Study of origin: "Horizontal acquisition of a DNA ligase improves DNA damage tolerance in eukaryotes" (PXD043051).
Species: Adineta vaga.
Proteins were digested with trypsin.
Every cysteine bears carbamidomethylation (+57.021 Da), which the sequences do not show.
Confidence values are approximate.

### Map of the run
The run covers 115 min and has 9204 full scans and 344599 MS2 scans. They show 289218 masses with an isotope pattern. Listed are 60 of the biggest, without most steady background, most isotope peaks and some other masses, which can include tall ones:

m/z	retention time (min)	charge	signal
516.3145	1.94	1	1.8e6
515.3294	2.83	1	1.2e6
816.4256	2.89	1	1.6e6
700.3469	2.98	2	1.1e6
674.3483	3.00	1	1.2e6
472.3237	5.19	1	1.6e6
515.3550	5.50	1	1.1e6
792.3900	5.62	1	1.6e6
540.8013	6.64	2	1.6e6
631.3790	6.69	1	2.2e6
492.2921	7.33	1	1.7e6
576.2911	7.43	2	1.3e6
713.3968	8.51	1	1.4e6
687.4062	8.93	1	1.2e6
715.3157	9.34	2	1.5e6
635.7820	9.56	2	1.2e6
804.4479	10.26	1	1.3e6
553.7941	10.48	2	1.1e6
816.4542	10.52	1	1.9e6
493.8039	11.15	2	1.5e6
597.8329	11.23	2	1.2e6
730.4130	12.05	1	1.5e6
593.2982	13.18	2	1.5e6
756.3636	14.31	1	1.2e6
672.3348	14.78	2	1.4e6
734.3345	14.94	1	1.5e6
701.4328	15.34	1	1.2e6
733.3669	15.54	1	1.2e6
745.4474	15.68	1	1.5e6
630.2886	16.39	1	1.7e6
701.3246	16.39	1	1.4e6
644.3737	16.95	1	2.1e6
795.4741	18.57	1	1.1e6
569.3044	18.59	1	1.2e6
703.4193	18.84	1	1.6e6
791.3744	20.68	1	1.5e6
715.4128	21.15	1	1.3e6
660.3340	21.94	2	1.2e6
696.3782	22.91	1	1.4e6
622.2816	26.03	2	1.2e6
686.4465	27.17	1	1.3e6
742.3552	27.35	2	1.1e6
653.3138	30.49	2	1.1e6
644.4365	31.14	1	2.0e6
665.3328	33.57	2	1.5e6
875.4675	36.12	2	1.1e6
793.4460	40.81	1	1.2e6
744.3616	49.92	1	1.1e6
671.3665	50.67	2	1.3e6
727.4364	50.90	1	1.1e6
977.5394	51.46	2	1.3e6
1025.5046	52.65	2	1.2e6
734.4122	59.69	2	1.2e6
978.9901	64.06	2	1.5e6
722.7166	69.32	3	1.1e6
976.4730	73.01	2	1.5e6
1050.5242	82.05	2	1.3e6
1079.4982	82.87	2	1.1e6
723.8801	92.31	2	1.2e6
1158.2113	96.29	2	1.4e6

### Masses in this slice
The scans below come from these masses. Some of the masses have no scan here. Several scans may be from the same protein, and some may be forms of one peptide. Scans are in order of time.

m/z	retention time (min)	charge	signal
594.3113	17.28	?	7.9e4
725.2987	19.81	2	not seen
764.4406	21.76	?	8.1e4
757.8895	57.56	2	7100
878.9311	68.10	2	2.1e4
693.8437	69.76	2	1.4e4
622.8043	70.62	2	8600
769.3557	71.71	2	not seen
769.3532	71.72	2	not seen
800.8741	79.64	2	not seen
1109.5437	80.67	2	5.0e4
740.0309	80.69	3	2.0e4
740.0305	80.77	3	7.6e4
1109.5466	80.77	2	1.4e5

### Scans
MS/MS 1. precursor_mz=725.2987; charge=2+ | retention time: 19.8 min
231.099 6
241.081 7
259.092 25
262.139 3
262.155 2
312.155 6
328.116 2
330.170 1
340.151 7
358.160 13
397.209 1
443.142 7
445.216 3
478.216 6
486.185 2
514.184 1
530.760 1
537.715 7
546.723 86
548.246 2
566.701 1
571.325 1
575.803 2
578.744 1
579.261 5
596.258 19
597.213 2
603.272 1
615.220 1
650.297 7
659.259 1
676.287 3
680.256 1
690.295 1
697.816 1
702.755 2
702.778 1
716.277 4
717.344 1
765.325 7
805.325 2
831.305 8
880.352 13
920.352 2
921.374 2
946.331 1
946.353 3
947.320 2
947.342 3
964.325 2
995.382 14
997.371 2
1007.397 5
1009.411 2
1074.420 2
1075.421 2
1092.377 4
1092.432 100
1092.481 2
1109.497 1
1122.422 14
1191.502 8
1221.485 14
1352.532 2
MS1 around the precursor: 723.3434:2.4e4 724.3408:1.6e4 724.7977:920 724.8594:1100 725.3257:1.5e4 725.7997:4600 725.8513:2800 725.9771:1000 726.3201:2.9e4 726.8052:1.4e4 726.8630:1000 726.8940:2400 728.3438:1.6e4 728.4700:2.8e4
Interpreted peaks: 262.139 is y2, 478.216 is y4, 579.261 is y5, 650.297 is y6, 765.325 is y7, 880.352 is y8, 995.382 is y9, 1092.432 is y10, 546.723 is y10²⁺, 1191.502 is y11, 596.258 is y11²⁺, 259.092 is b2, 358.160 is b3, 1074.420 is y10-H2O, 537.715 is y10-H2O²⁺, 241.081 is b2-H2O, 340.151 is b3-H2O, 231.099 is a2, 312.155 is internal VPD, 328.116 is internal PDD, 443.142 is internal PDDD, 1075.421 is y10-H2O isotope
Candidate peptides: {"EEVPDDDATTDDK": 0.99}
From: Histidine kinase/HSP90-like ATPase domain-containing protein (EDS130_LOCUS9389, A0A813Z1U4, Adineta ricciae)

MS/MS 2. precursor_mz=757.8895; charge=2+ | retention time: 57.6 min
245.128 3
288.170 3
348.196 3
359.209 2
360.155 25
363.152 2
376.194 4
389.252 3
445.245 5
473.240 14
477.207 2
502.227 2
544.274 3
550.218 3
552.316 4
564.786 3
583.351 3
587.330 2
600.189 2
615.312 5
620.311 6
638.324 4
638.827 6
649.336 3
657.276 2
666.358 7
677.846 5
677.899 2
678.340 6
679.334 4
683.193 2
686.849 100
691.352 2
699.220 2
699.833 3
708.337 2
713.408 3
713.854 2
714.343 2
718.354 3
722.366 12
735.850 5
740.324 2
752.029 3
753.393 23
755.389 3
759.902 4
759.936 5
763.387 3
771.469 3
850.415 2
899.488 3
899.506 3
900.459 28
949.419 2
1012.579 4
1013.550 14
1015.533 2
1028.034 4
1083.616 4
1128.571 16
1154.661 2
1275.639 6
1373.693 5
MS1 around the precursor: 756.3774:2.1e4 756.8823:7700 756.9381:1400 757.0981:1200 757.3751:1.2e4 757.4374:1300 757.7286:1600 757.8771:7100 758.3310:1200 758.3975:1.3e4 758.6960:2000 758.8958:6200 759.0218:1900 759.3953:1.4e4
Interpreted peaks: 389.252 is y3, 552.316 is y4, 666.358 is y5, 753.393 is y6, 900.459 is y7, 1013.550 is y8, 1128.571 is y9, 564.786 is y9²⁺, 1275.639 is y10, 638.324 is y10²⁺, 686.849 is y11²⁺, 722.366 is y12²⁺, 502.227 is b5, 615.312 is b6, 649.336 is y5-NH3, 677.846 is y11-H2O²⁺, 678.340 is y11-NH3²⁺, 713.854 is y12-NH3²⁺, 245.128 is internal PF, 360.155 is internal PFD, 473.240 is internal PFDL, 620.311 is internal PFDLF, 638.827 is y10²⁺ isotope
Candidate peptides: {"AAPFDLFSNYNKK": 0.99}
From: Histidine kinase/HSP90-like ATPase domain-containing protein (EDS130_LOCUS9389, A0A813Z1U4, Adineta ricciae)

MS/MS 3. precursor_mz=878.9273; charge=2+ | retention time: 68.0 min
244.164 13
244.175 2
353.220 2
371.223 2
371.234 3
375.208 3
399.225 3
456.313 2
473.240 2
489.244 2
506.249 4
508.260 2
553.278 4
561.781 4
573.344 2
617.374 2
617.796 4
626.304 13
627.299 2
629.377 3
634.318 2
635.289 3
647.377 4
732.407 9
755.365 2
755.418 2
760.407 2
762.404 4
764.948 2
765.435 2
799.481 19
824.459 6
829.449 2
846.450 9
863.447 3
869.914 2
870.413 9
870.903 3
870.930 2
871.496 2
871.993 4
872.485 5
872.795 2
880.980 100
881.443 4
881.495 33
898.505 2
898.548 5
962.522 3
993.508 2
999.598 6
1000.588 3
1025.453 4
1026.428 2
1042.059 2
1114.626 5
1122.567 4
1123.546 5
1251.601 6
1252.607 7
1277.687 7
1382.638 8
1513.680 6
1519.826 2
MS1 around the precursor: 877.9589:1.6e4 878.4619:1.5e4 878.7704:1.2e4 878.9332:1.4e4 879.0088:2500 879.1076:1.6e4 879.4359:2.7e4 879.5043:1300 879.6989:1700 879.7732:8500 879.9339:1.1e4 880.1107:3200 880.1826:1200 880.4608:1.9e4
Interpreted peaks: 244.164 is y2, 375.208 is y3, 506.249 is y4, 635.289 is y5, 1025.453 is y8, 617.374 is b5, 732.407 is b6, 846.450 is b7, 993.508 is b8, 1122.567 is b9, 561.781 is b9²⁺, 1251.601 is b10, 626.304 is b10²⁺, 1382.638 is b11, 1513.680 is b12, 553.278 is b9-NH3²⁺, 617.796 is b10-NH3²⁺, 869.914 is precursor-H2O²⁺, 870.413 is precursor-NH3²⁺, 1252.607 is b10 isotope
Candidate peptides: {"RVFITDNFEEMMPK": 0.99}
From: Histidine kinase/HSP90-like ATPase domain-containing protein (EDS130_LOCUS9389, A0A813Z1U4, Adineta ricciae)

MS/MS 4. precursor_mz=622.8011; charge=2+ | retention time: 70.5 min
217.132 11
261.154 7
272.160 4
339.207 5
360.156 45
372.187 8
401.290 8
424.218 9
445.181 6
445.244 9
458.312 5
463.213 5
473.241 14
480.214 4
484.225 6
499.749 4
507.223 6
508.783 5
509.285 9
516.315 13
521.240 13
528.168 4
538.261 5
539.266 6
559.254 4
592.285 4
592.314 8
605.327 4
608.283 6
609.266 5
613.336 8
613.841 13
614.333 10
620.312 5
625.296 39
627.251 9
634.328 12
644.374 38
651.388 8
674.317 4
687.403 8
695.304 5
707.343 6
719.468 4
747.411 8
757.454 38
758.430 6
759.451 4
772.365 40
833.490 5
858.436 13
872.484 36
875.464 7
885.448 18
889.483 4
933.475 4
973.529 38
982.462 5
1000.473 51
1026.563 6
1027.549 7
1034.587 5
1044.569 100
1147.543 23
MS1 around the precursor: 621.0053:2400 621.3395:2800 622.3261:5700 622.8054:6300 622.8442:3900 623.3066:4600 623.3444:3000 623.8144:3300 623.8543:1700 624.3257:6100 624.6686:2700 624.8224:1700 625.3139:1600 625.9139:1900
Interpreted peaks: 261.154 is y2, 424.218 is y3, 538.261 is y4, 625.296 is y5, 772.365 is y6, 885.448 is y7, 1000.473 is y8, 1147.543 is y9, 360.156 is b3, 473.241 is b4, 620.312 is b5, 707.343 is b6, 521.240 is y4-NH3, 982.462 is y8-H2O, 217.132 is a2, 445.244 is a4, 592.314 is a5
Candidate peptides: {"PFDLFSNYNK": 0.99}
From: Histidine kinase/HSP90-like ATPase domain-containing protein (EDS130_LOCUS9389, A0A813Z1U4, Adineta ricciae)

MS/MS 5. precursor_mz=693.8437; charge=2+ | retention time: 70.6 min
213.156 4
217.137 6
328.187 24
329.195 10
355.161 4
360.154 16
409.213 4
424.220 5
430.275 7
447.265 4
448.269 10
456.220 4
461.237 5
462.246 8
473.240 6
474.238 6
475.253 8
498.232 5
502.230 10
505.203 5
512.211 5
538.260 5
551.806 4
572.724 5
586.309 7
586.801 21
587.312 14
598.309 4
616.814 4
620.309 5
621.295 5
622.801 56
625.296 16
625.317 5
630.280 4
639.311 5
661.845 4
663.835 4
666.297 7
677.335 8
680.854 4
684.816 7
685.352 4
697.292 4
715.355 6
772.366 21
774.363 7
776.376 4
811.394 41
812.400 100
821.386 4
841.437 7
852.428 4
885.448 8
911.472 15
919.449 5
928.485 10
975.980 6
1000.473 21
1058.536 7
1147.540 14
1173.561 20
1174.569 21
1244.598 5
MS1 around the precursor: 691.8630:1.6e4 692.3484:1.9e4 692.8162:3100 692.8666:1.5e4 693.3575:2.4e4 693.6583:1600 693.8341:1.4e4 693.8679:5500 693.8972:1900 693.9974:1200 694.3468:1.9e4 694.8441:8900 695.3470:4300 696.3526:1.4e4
Against scan 2, the neutral mass is about 128.09 Da lighter. The peaks in common include that scan's b5. Moved by the same mass: that scan's y4 to 424.220 (y3 here), y5 to 538.260 (y4 here), y6 to 625.296 (y5 here), y7 to 772.366 (y6 here), y8 to 885.448 (y7 here).
Interpreted peaks: 424.220 is y3, 538.260 is y4, 625.296 is y5, 772.366 is y6, 885.448 is y7, 1000.473 is y8, 1147.540 is y9, 1244.598 is y10, 622.801 is y10²⁺, 502.230 is b5, 474.238 is a5, 360.154 is internal PFD, 473.240 is internal PFDL, 512.211 is internal FSNY, 620.309 is internal PFDLF
Candidate peptides: {"AAPFDLFSNYNK": 0.99}
From: Histidine kinase/HSP90-like ATPase domain-containing protein (EDS130_LOCUS9389, A0A813Z1U4, Adineta ricciae)

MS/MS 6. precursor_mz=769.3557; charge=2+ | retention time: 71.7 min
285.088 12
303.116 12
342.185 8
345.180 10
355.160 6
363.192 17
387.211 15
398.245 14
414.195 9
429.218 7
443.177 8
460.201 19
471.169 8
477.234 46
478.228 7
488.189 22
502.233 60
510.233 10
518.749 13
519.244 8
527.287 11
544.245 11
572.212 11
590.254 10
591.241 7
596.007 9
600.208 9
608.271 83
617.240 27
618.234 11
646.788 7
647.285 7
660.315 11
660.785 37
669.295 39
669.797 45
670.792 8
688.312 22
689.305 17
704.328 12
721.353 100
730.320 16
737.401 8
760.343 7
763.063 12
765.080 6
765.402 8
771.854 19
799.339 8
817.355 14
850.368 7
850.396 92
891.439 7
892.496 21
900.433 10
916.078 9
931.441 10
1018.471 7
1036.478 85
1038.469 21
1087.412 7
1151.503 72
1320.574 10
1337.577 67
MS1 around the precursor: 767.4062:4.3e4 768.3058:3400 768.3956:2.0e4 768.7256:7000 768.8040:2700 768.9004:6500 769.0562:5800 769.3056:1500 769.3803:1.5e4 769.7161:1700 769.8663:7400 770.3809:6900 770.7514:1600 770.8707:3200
Interpreted peaks: 363.192 is y3, 477.234 is y4, 608.271 is y5, 721.353 is y6, 850.396 is y7, 1036.478 is y8, 518.749 is y8²⁺, 1151.503 is y9, 1337.577 is y10, 669.295 is y10²⁺, 502.233 is b4, 688.312 is b5, 817.355 is b6, 345.180 is y3-H2O, 460.201 is y4-NH3, 590.254 is y5-H2O, 591.241 is y5-NH3, 704.328 is y6-NH3, 1018.471 is y8-H2O, 510.233 is y8-NH3²⁺, 1320.574 is y10-NH3, 660.785 is y10-NH3²⁺, 799.339 is b6-H2O, 660.315 is a5, 760.343 is precursor-H2O²⁺, 544.245 is internal DWEL, 617.240 is internal WDWE, 669.797 is y10²⁺ isotope
Candidate peptides: {"TVWDWELMNESK": 0.99}
From: Histidine kinase/HSP90-like ATPase domain-containing protein (EDS130_LOCUS9389, A0A813Z1U4, Adineta ricciae)

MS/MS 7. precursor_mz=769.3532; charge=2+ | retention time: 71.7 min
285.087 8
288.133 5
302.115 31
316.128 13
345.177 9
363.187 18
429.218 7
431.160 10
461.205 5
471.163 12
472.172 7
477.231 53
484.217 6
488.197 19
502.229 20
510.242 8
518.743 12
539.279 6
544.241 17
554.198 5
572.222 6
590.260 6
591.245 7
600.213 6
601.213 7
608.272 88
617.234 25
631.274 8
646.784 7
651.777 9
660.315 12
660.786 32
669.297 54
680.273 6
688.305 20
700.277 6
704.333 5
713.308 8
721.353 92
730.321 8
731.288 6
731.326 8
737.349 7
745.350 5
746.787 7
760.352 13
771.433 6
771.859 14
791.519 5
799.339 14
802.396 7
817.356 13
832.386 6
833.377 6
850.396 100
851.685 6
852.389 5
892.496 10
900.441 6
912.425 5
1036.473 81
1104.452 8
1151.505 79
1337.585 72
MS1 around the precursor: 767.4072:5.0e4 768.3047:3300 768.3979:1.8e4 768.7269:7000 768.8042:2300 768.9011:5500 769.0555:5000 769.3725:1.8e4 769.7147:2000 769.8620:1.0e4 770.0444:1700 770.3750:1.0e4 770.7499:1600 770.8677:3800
The same precursor as scan 6 and at about the same time. The peaks in common include that scan's y5, y6, y7, y8, y8²⁺, y9, y10 and y10²⁺.
Interpreted peaks: 363.187 is y3, 477.231 is y4, 608.272 is y5, 721.353 is y6, 850.396 is y7, 1036.473 is y8, 518.743 is y8²⁺, 1151.505 is y9, 1337.585 is y10, 669.297 is y10²⁺, 502.229 is b4, 688.305 is b5, 817.356 is b6, 345.177 is y3-H2O, 590.260 is y5-H2O, 591.245 is y5-NH3, 704.333 is y6-NH3, 832.386 is y7-H2O, 833.377 is y7-NH3, 660.786 is y10-NH3²⁺, 484.217 is b4-H2O, 799.339 is b6-H2O, 912.425 is b7-H2O, 660.315 is a5, 760.352 is precursor-H2O²⁺, 288.133 is internal WE-CO, 302.115 is internal WD, 316.128 is internal WE, 488.197 is internal WDW, 544.241 is internal DWEL, 617.234 is internal WDWE
Candidate peptides: {"TVWDWELMNESK": 0.99}
From: Histidine kinase/HSP90-like ATPase domain-containing protein (EDS130_LOCUS9389, A0A813Z1U4, Adineta ricciae)

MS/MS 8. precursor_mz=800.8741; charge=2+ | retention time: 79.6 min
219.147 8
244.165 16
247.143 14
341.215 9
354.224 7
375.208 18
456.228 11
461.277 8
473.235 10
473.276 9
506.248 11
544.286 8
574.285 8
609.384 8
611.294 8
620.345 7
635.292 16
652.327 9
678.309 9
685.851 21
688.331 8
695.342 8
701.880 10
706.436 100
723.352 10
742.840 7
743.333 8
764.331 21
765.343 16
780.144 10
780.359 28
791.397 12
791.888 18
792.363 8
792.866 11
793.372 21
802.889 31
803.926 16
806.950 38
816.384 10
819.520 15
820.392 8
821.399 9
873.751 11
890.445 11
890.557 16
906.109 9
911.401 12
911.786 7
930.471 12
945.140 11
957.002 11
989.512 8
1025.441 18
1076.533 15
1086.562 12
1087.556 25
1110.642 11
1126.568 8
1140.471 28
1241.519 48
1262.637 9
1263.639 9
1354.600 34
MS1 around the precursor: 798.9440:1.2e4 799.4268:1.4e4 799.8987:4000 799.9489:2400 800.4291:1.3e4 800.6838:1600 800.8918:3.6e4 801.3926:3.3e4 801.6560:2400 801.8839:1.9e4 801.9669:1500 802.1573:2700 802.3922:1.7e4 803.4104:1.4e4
Against scan 3, the neutral mass is about 156.11 Da lighter. Recurring here: that scan's y2, y3, y4, y5 and y8. Moved by the same mass: scan 3's b5 to 461.277 (b4 here).
Interpreted peaks: 244.165 is y2, 375.208 is y3, 506.248 is y4, 635.292 is y5, 764.331 is y6, 911.401 is y7, 1025.441 is y8, 1140.471 is y9, 1241.519 is y10, 1354.600 is y11, 247.143 is b2, 461.277 is b4, 820.392 is b7-NH3, 219.147 is a2, 792.363 is precursor-NH3²⁺, 792.866 is precursor-NH3²⁺ isotope, 793.372 is precursor-NH3²⁺ 2nd isotope
Candidate peptides: {"VFITDNFEEMMPK": 0.99}
From: Histidine kinase/HSP90-like ATPase domain-containing protein (EDS130_LOCUS9389, A0A813Z1U4, Adineta ricciae)

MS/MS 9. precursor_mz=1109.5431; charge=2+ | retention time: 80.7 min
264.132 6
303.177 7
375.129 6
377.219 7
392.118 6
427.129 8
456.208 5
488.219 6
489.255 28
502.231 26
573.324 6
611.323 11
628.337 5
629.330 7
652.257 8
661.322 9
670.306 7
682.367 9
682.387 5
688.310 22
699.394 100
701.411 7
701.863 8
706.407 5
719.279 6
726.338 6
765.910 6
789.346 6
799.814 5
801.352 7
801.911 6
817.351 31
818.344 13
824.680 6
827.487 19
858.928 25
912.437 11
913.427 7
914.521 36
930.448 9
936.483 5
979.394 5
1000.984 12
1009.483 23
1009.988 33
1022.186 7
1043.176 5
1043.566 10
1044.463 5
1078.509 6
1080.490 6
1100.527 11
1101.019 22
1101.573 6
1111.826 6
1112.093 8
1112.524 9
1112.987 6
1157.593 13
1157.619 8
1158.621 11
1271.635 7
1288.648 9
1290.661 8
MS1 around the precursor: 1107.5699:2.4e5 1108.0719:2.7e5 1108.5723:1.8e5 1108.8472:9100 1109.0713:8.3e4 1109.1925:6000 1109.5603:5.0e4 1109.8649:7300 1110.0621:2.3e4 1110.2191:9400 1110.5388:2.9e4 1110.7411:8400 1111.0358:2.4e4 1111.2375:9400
Compared with scan 6, the neutral mass is about 680.37 Da heavier. The peaks in common include that scan's b4, b5 and b6. Moved by the same mass, divided by the ion's charge: that scan's y3 to 1043.566 (y8 here), y4 to 1157.619 (y9 here), y5 to 1288.648 (y10 here), y8²⁺ to 858.928 (y13²⁺ here), y10²⁺ to 1009.483 (y15²⁺ here).
Interpreted peaks: 303.177 is y2, 489.255 is y3, 699.394 is y5, 827.487 is y6, 914.521 is y7, 1043.566 is y8, 1157.619 is y9, 1288.648 is y10, 858.928 is y13²⁺, 1009.483 is y15²⁺, 502.231 is b4, 688.310 is b5, 817.351 is b6, 930.448 is b7, 682.367 is y5-NH3, 1271.635 is y10-NH3, 670.306 is b5-H2O, 912.437 is b7-H2O, 1100.527 is precursor-H2O²⁺, 1101.019 is precursor-NH3²⁺, 488.219 is internal ELMN, 1009.988 is y15²⁺ isotope, 1158.621 is y9 isotope
Candidate peptides: {"TVWDWELMNESKPIWQR": 0.99}
From: Histidine kinase/HSP90-like ATPase domain-containing protein (EDS130_LOCUS9389, A0A813Z1U4, Adineta ricciae)

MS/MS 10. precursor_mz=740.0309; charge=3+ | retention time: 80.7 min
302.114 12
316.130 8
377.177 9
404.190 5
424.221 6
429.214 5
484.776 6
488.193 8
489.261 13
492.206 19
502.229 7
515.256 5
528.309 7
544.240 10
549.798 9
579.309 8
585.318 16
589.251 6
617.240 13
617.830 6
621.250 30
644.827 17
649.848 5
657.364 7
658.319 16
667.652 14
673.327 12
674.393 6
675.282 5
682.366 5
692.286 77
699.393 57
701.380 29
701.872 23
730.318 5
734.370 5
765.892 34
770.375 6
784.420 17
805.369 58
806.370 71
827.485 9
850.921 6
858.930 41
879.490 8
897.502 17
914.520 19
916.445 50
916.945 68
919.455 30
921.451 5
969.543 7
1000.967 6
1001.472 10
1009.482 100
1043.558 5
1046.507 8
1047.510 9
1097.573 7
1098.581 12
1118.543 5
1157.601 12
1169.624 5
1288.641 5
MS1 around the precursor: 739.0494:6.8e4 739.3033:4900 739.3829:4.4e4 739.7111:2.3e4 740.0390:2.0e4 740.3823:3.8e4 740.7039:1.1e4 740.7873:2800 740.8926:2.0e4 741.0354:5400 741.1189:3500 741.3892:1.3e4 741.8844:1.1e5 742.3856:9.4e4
Same neutral mass as scan 9, in a different charge state and at about the same time. The peaks in common include scan 9's y5, y6, y7, y8, y9, y10, y13²⁺ and y15²⁺.
Interpreted peaks: 489.261 is y3, 699.393 is y5, 827.485 is y6, 914.520 is y7, 1043.558 is y8, 1157.601 is y9, 579.309 is y9²⁺, 1288.641 is y10, 644.827 is y10²⁺, 701.380 is y11²⁺, 765.892 is y12²⁺, 858.930 is y13²⁺, 916.445 is y14²⁺, 1009.482 is y15²⁺, 673.327 is y15³⁺, 502.229 is b4, 585.318 is y4-NH3, 682.366 is y5-NH3, 897.502 is y7-NH3, 1000.967 is y15-NH3²⁺, 302.114 is internal WD, 316.130 is internal WE, 429.214 is internal WEL, 488.193 is internal WDW, 544.240 is internal DWEL, 916.945 is y14²⁺ isotope, 1001.472 is y15-NH3²⁺ isotope
Candidate peptides: {"TVWDWELMNESKPIWQR": 0.99}
From: Histidine kinase/HSP90-like ATPase domain-containing protein (EDS130_LOCUS9389, A0A813Z1U4, Adineta ricciae)
Probably mixed in: IATLEQQLAEAQLIAEDSDR, charge 3, m/z 738.71; its peaks: 377.177 is y3, 492.206 is y4, 621.250 is y5, 692.286 is y6, 784.420 is b7, 805.369 is y7, 1046.507 is y9

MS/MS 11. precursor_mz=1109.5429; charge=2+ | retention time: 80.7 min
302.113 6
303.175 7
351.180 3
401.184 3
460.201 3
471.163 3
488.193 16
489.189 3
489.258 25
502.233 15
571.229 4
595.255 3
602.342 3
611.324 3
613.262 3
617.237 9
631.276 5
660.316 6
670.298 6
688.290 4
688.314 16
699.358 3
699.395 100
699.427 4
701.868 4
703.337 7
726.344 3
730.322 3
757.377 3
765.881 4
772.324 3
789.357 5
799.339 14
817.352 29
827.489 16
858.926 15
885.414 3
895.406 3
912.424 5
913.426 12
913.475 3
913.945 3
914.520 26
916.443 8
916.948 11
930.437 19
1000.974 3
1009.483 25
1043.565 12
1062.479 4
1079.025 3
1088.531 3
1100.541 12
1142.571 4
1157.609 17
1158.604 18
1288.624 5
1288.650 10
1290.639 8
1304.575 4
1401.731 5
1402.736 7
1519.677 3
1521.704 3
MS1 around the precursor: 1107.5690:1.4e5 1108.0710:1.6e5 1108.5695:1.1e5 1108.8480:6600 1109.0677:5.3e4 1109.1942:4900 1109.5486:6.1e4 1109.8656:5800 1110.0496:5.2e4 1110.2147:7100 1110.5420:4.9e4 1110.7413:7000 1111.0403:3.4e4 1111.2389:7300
Same neutral mass as scan 10, at another charge and at about the same time. Shared peaks include that scan's y6, y7, y8, y9, y10, y13²⁺, y14²⁺ and y15²⁺.
Interpreted peaks: 303.175 is y2, 489.258 is y3, 602.342 is y4, 699.395 is y5, 827.489 is y6, 914.520 is y7, 1043.565 is y8, 1157.609 is y9, 1288.650 is y10, 1401.731 is y11, 858.926 is y13²⁺, 916.443 is y14²⁺, 1009.483 is y15²⁺, 502.233 is b4, 688.314 is b5, 817.352 is b6, 930.437 is b7, 1304.575 is b10, 1519.677 is b12, 757.377 is y12-NH3²⁺, 1000.974 is y15-NH3²⁺, 670.298 is b5-H2O, 799.339 is b6-H2O, 912.424 is b7-H2O, 660.316 is a5, 789.357 is a6, 1100.541 is precursor-H2O²⁺, 302.113 is internal WD, 401.184 is internal VWD, 488.193 is internal WDW, 617.237 is internal WDWE, 916.948 is y14²⁺ isotope, 1158.604 is y9 isotope, 1402.736 is y11 isotope
Candidate peptides: {"TVWDWELMNESKPIWQR": 0.99}
From: Histidine kinase/HSP90-like ATPase domain-containing protein (EDS130_LOCUS9389, A0A813Z1U4, Adineta ricciae)

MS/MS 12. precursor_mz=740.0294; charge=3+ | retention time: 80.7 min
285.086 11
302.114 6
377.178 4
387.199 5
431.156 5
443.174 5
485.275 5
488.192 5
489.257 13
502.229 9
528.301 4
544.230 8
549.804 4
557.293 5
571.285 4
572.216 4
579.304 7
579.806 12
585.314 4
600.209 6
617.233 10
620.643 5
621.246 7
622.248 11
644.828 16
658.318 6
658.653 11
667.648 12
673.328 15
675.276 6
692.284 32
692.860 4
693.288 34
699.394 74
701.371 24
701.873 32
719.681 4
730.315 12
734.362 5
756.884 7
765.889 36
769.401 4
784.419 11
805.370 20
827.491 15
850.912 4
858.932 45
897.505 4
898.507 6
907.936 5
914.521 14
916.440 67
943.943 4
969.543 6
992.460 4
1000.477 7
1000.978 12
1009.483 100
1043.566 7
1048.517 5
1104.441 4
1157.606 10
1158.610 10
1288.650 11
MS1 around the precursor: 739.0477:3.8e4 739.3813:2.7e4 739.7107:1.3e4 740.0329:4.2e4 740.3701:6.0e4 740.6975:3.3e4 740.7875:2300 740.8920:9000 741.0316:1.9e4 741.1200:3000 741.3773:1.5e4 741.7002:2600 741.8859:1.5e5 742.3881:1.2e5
Same precursor as scan 10 and at about the same time. Recurring here: that scan's y10, y10²⁺, y11²⁺, y12²⁺, y13²⁺, y14²⁺, y15²⁺ and y15³⁺.
Interpreted peaks: 489.257 is y3, 699.394 is y5, 827.491 is y6, 914.521 is y7, 1043.566 is y8, 1157.606 is y9, 579.304 is y9²⁺, 1288.650 is y10, 644.828 is y10²⁺, 701.371 is y11²⁺, 765.889 is y12²⁺, 858.932 is y13²⁺, 916.440 is y14²⁺, 1009.483 is y15²⁺, 673.328 is y15³⁺, 387.199 is b3, 502.229 is b4, 585.314 is y4-NH3, 897.505 is y7-NH3, 692.860 is y11-NH3²⁺, 756.884 is y12-H2O²⁺, 907.936 is y14-NH3²⁺, 1000.477 is y15-H2O²⁺, 1000.978 is y15-NH3²⁺, 734.362 is precursor-NH3³⁺, 302.114 is internal WD, 431.156 is internal DWE, 488.192 is internal WDW, 617.233 is internal WDWE, 701.873 is y11²⁺ isotope, 1158.610 is y9 isotope
Candidate peptides: {"TVWDWELMNESKPIWQR": 0.99}
From: Histidine kinase/HSP90-like ATPase domain-containing protein (EDS130_LOCUS9389, A0A813Z1U4, Adineta ricciae)
Probably mixed in: IATLEQQLAEAQLIAEDSDR, charge 3, m/z 738.71; its peaks: 377.178 is y3, 528.301 is b5, 621.246 is y5, 692.284 is y6, 784.419 is b7, 805.370 is y7

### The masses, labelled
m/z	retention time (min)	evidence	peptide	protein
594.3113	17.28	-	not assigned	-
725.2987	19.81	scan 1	EEVPDDDATTDDK	Histidine kinase/HSP90-like ATPase domain-containing protein (A0A813Z1U4)
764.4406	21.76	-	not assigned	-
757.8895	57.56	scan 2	AAPFDLFSNYNKK	Histidine kinase/HSP90-like ATPase domain-containing protein (A0A813Z1U4)
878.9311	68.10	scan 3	RVFITDNFEEMMPK	Histidine kinase/HSP90-like ATPase domain-containing protein (A0A813Z1U4)
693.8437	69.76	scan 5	AAPFDLFSNYNK	Histidine kinase/HSP90-like ATPase domain-containing protein (A0A813Z1U4)
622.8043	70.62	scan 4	PFDLFSNYNK	Histidine kinase/HSP90-like ATPase domain-containing protein (A0A813Z1U4)
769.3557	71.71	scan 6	TVWDWELMNESK	Histidine kinase/HSP90-like ATPase domain-containing protein (A0A813Z1U4)
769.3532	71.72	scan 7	TVWDWELMNESK	Histidine kinase/HSP90-like ATPase domain-containing protein (A0A813Z1U4)
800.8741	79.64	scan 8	VFITDNFEEMMPK	Histidine kinase/HSP90-like ATPase domain-containing protein (A0A813Z1U4)
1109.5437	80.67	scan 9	TVWDWELMNESKPIWQR	Histidine kinase/HSP90-like ATPase domain-containing protein (A0A813Z1U4)
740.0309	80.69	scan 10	TVWDWELMNESKPIWQR	Histidine kinase/HSP90-like ATPase domain-containing protein (A0A813Z1U4)
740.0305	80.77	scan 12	TVWDWELMNESKPIWQR	Histidine kinase/HSP90-like ATPase domain-containing protein (A0A813Z1U4)
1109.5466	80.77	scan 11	TVWDWELMNESKPIWQR	Histidine kinase/HSP90-like ATPase domain-containing protein (A0A813Z1U4)

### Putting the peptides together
- Scans 1, 2, 3, 4, 5, 6, 7, 8, 9, 10, 11 and 12: 8 peptides of Histidine kinase/HSP90-like ATPase domain-containing protein (EDS130_LOCUS9389, A0A813Z1U4, Adineta ricciae). These scans cover residues 300-312, 345-361, 408-420 and 430-443 of its 804 residues.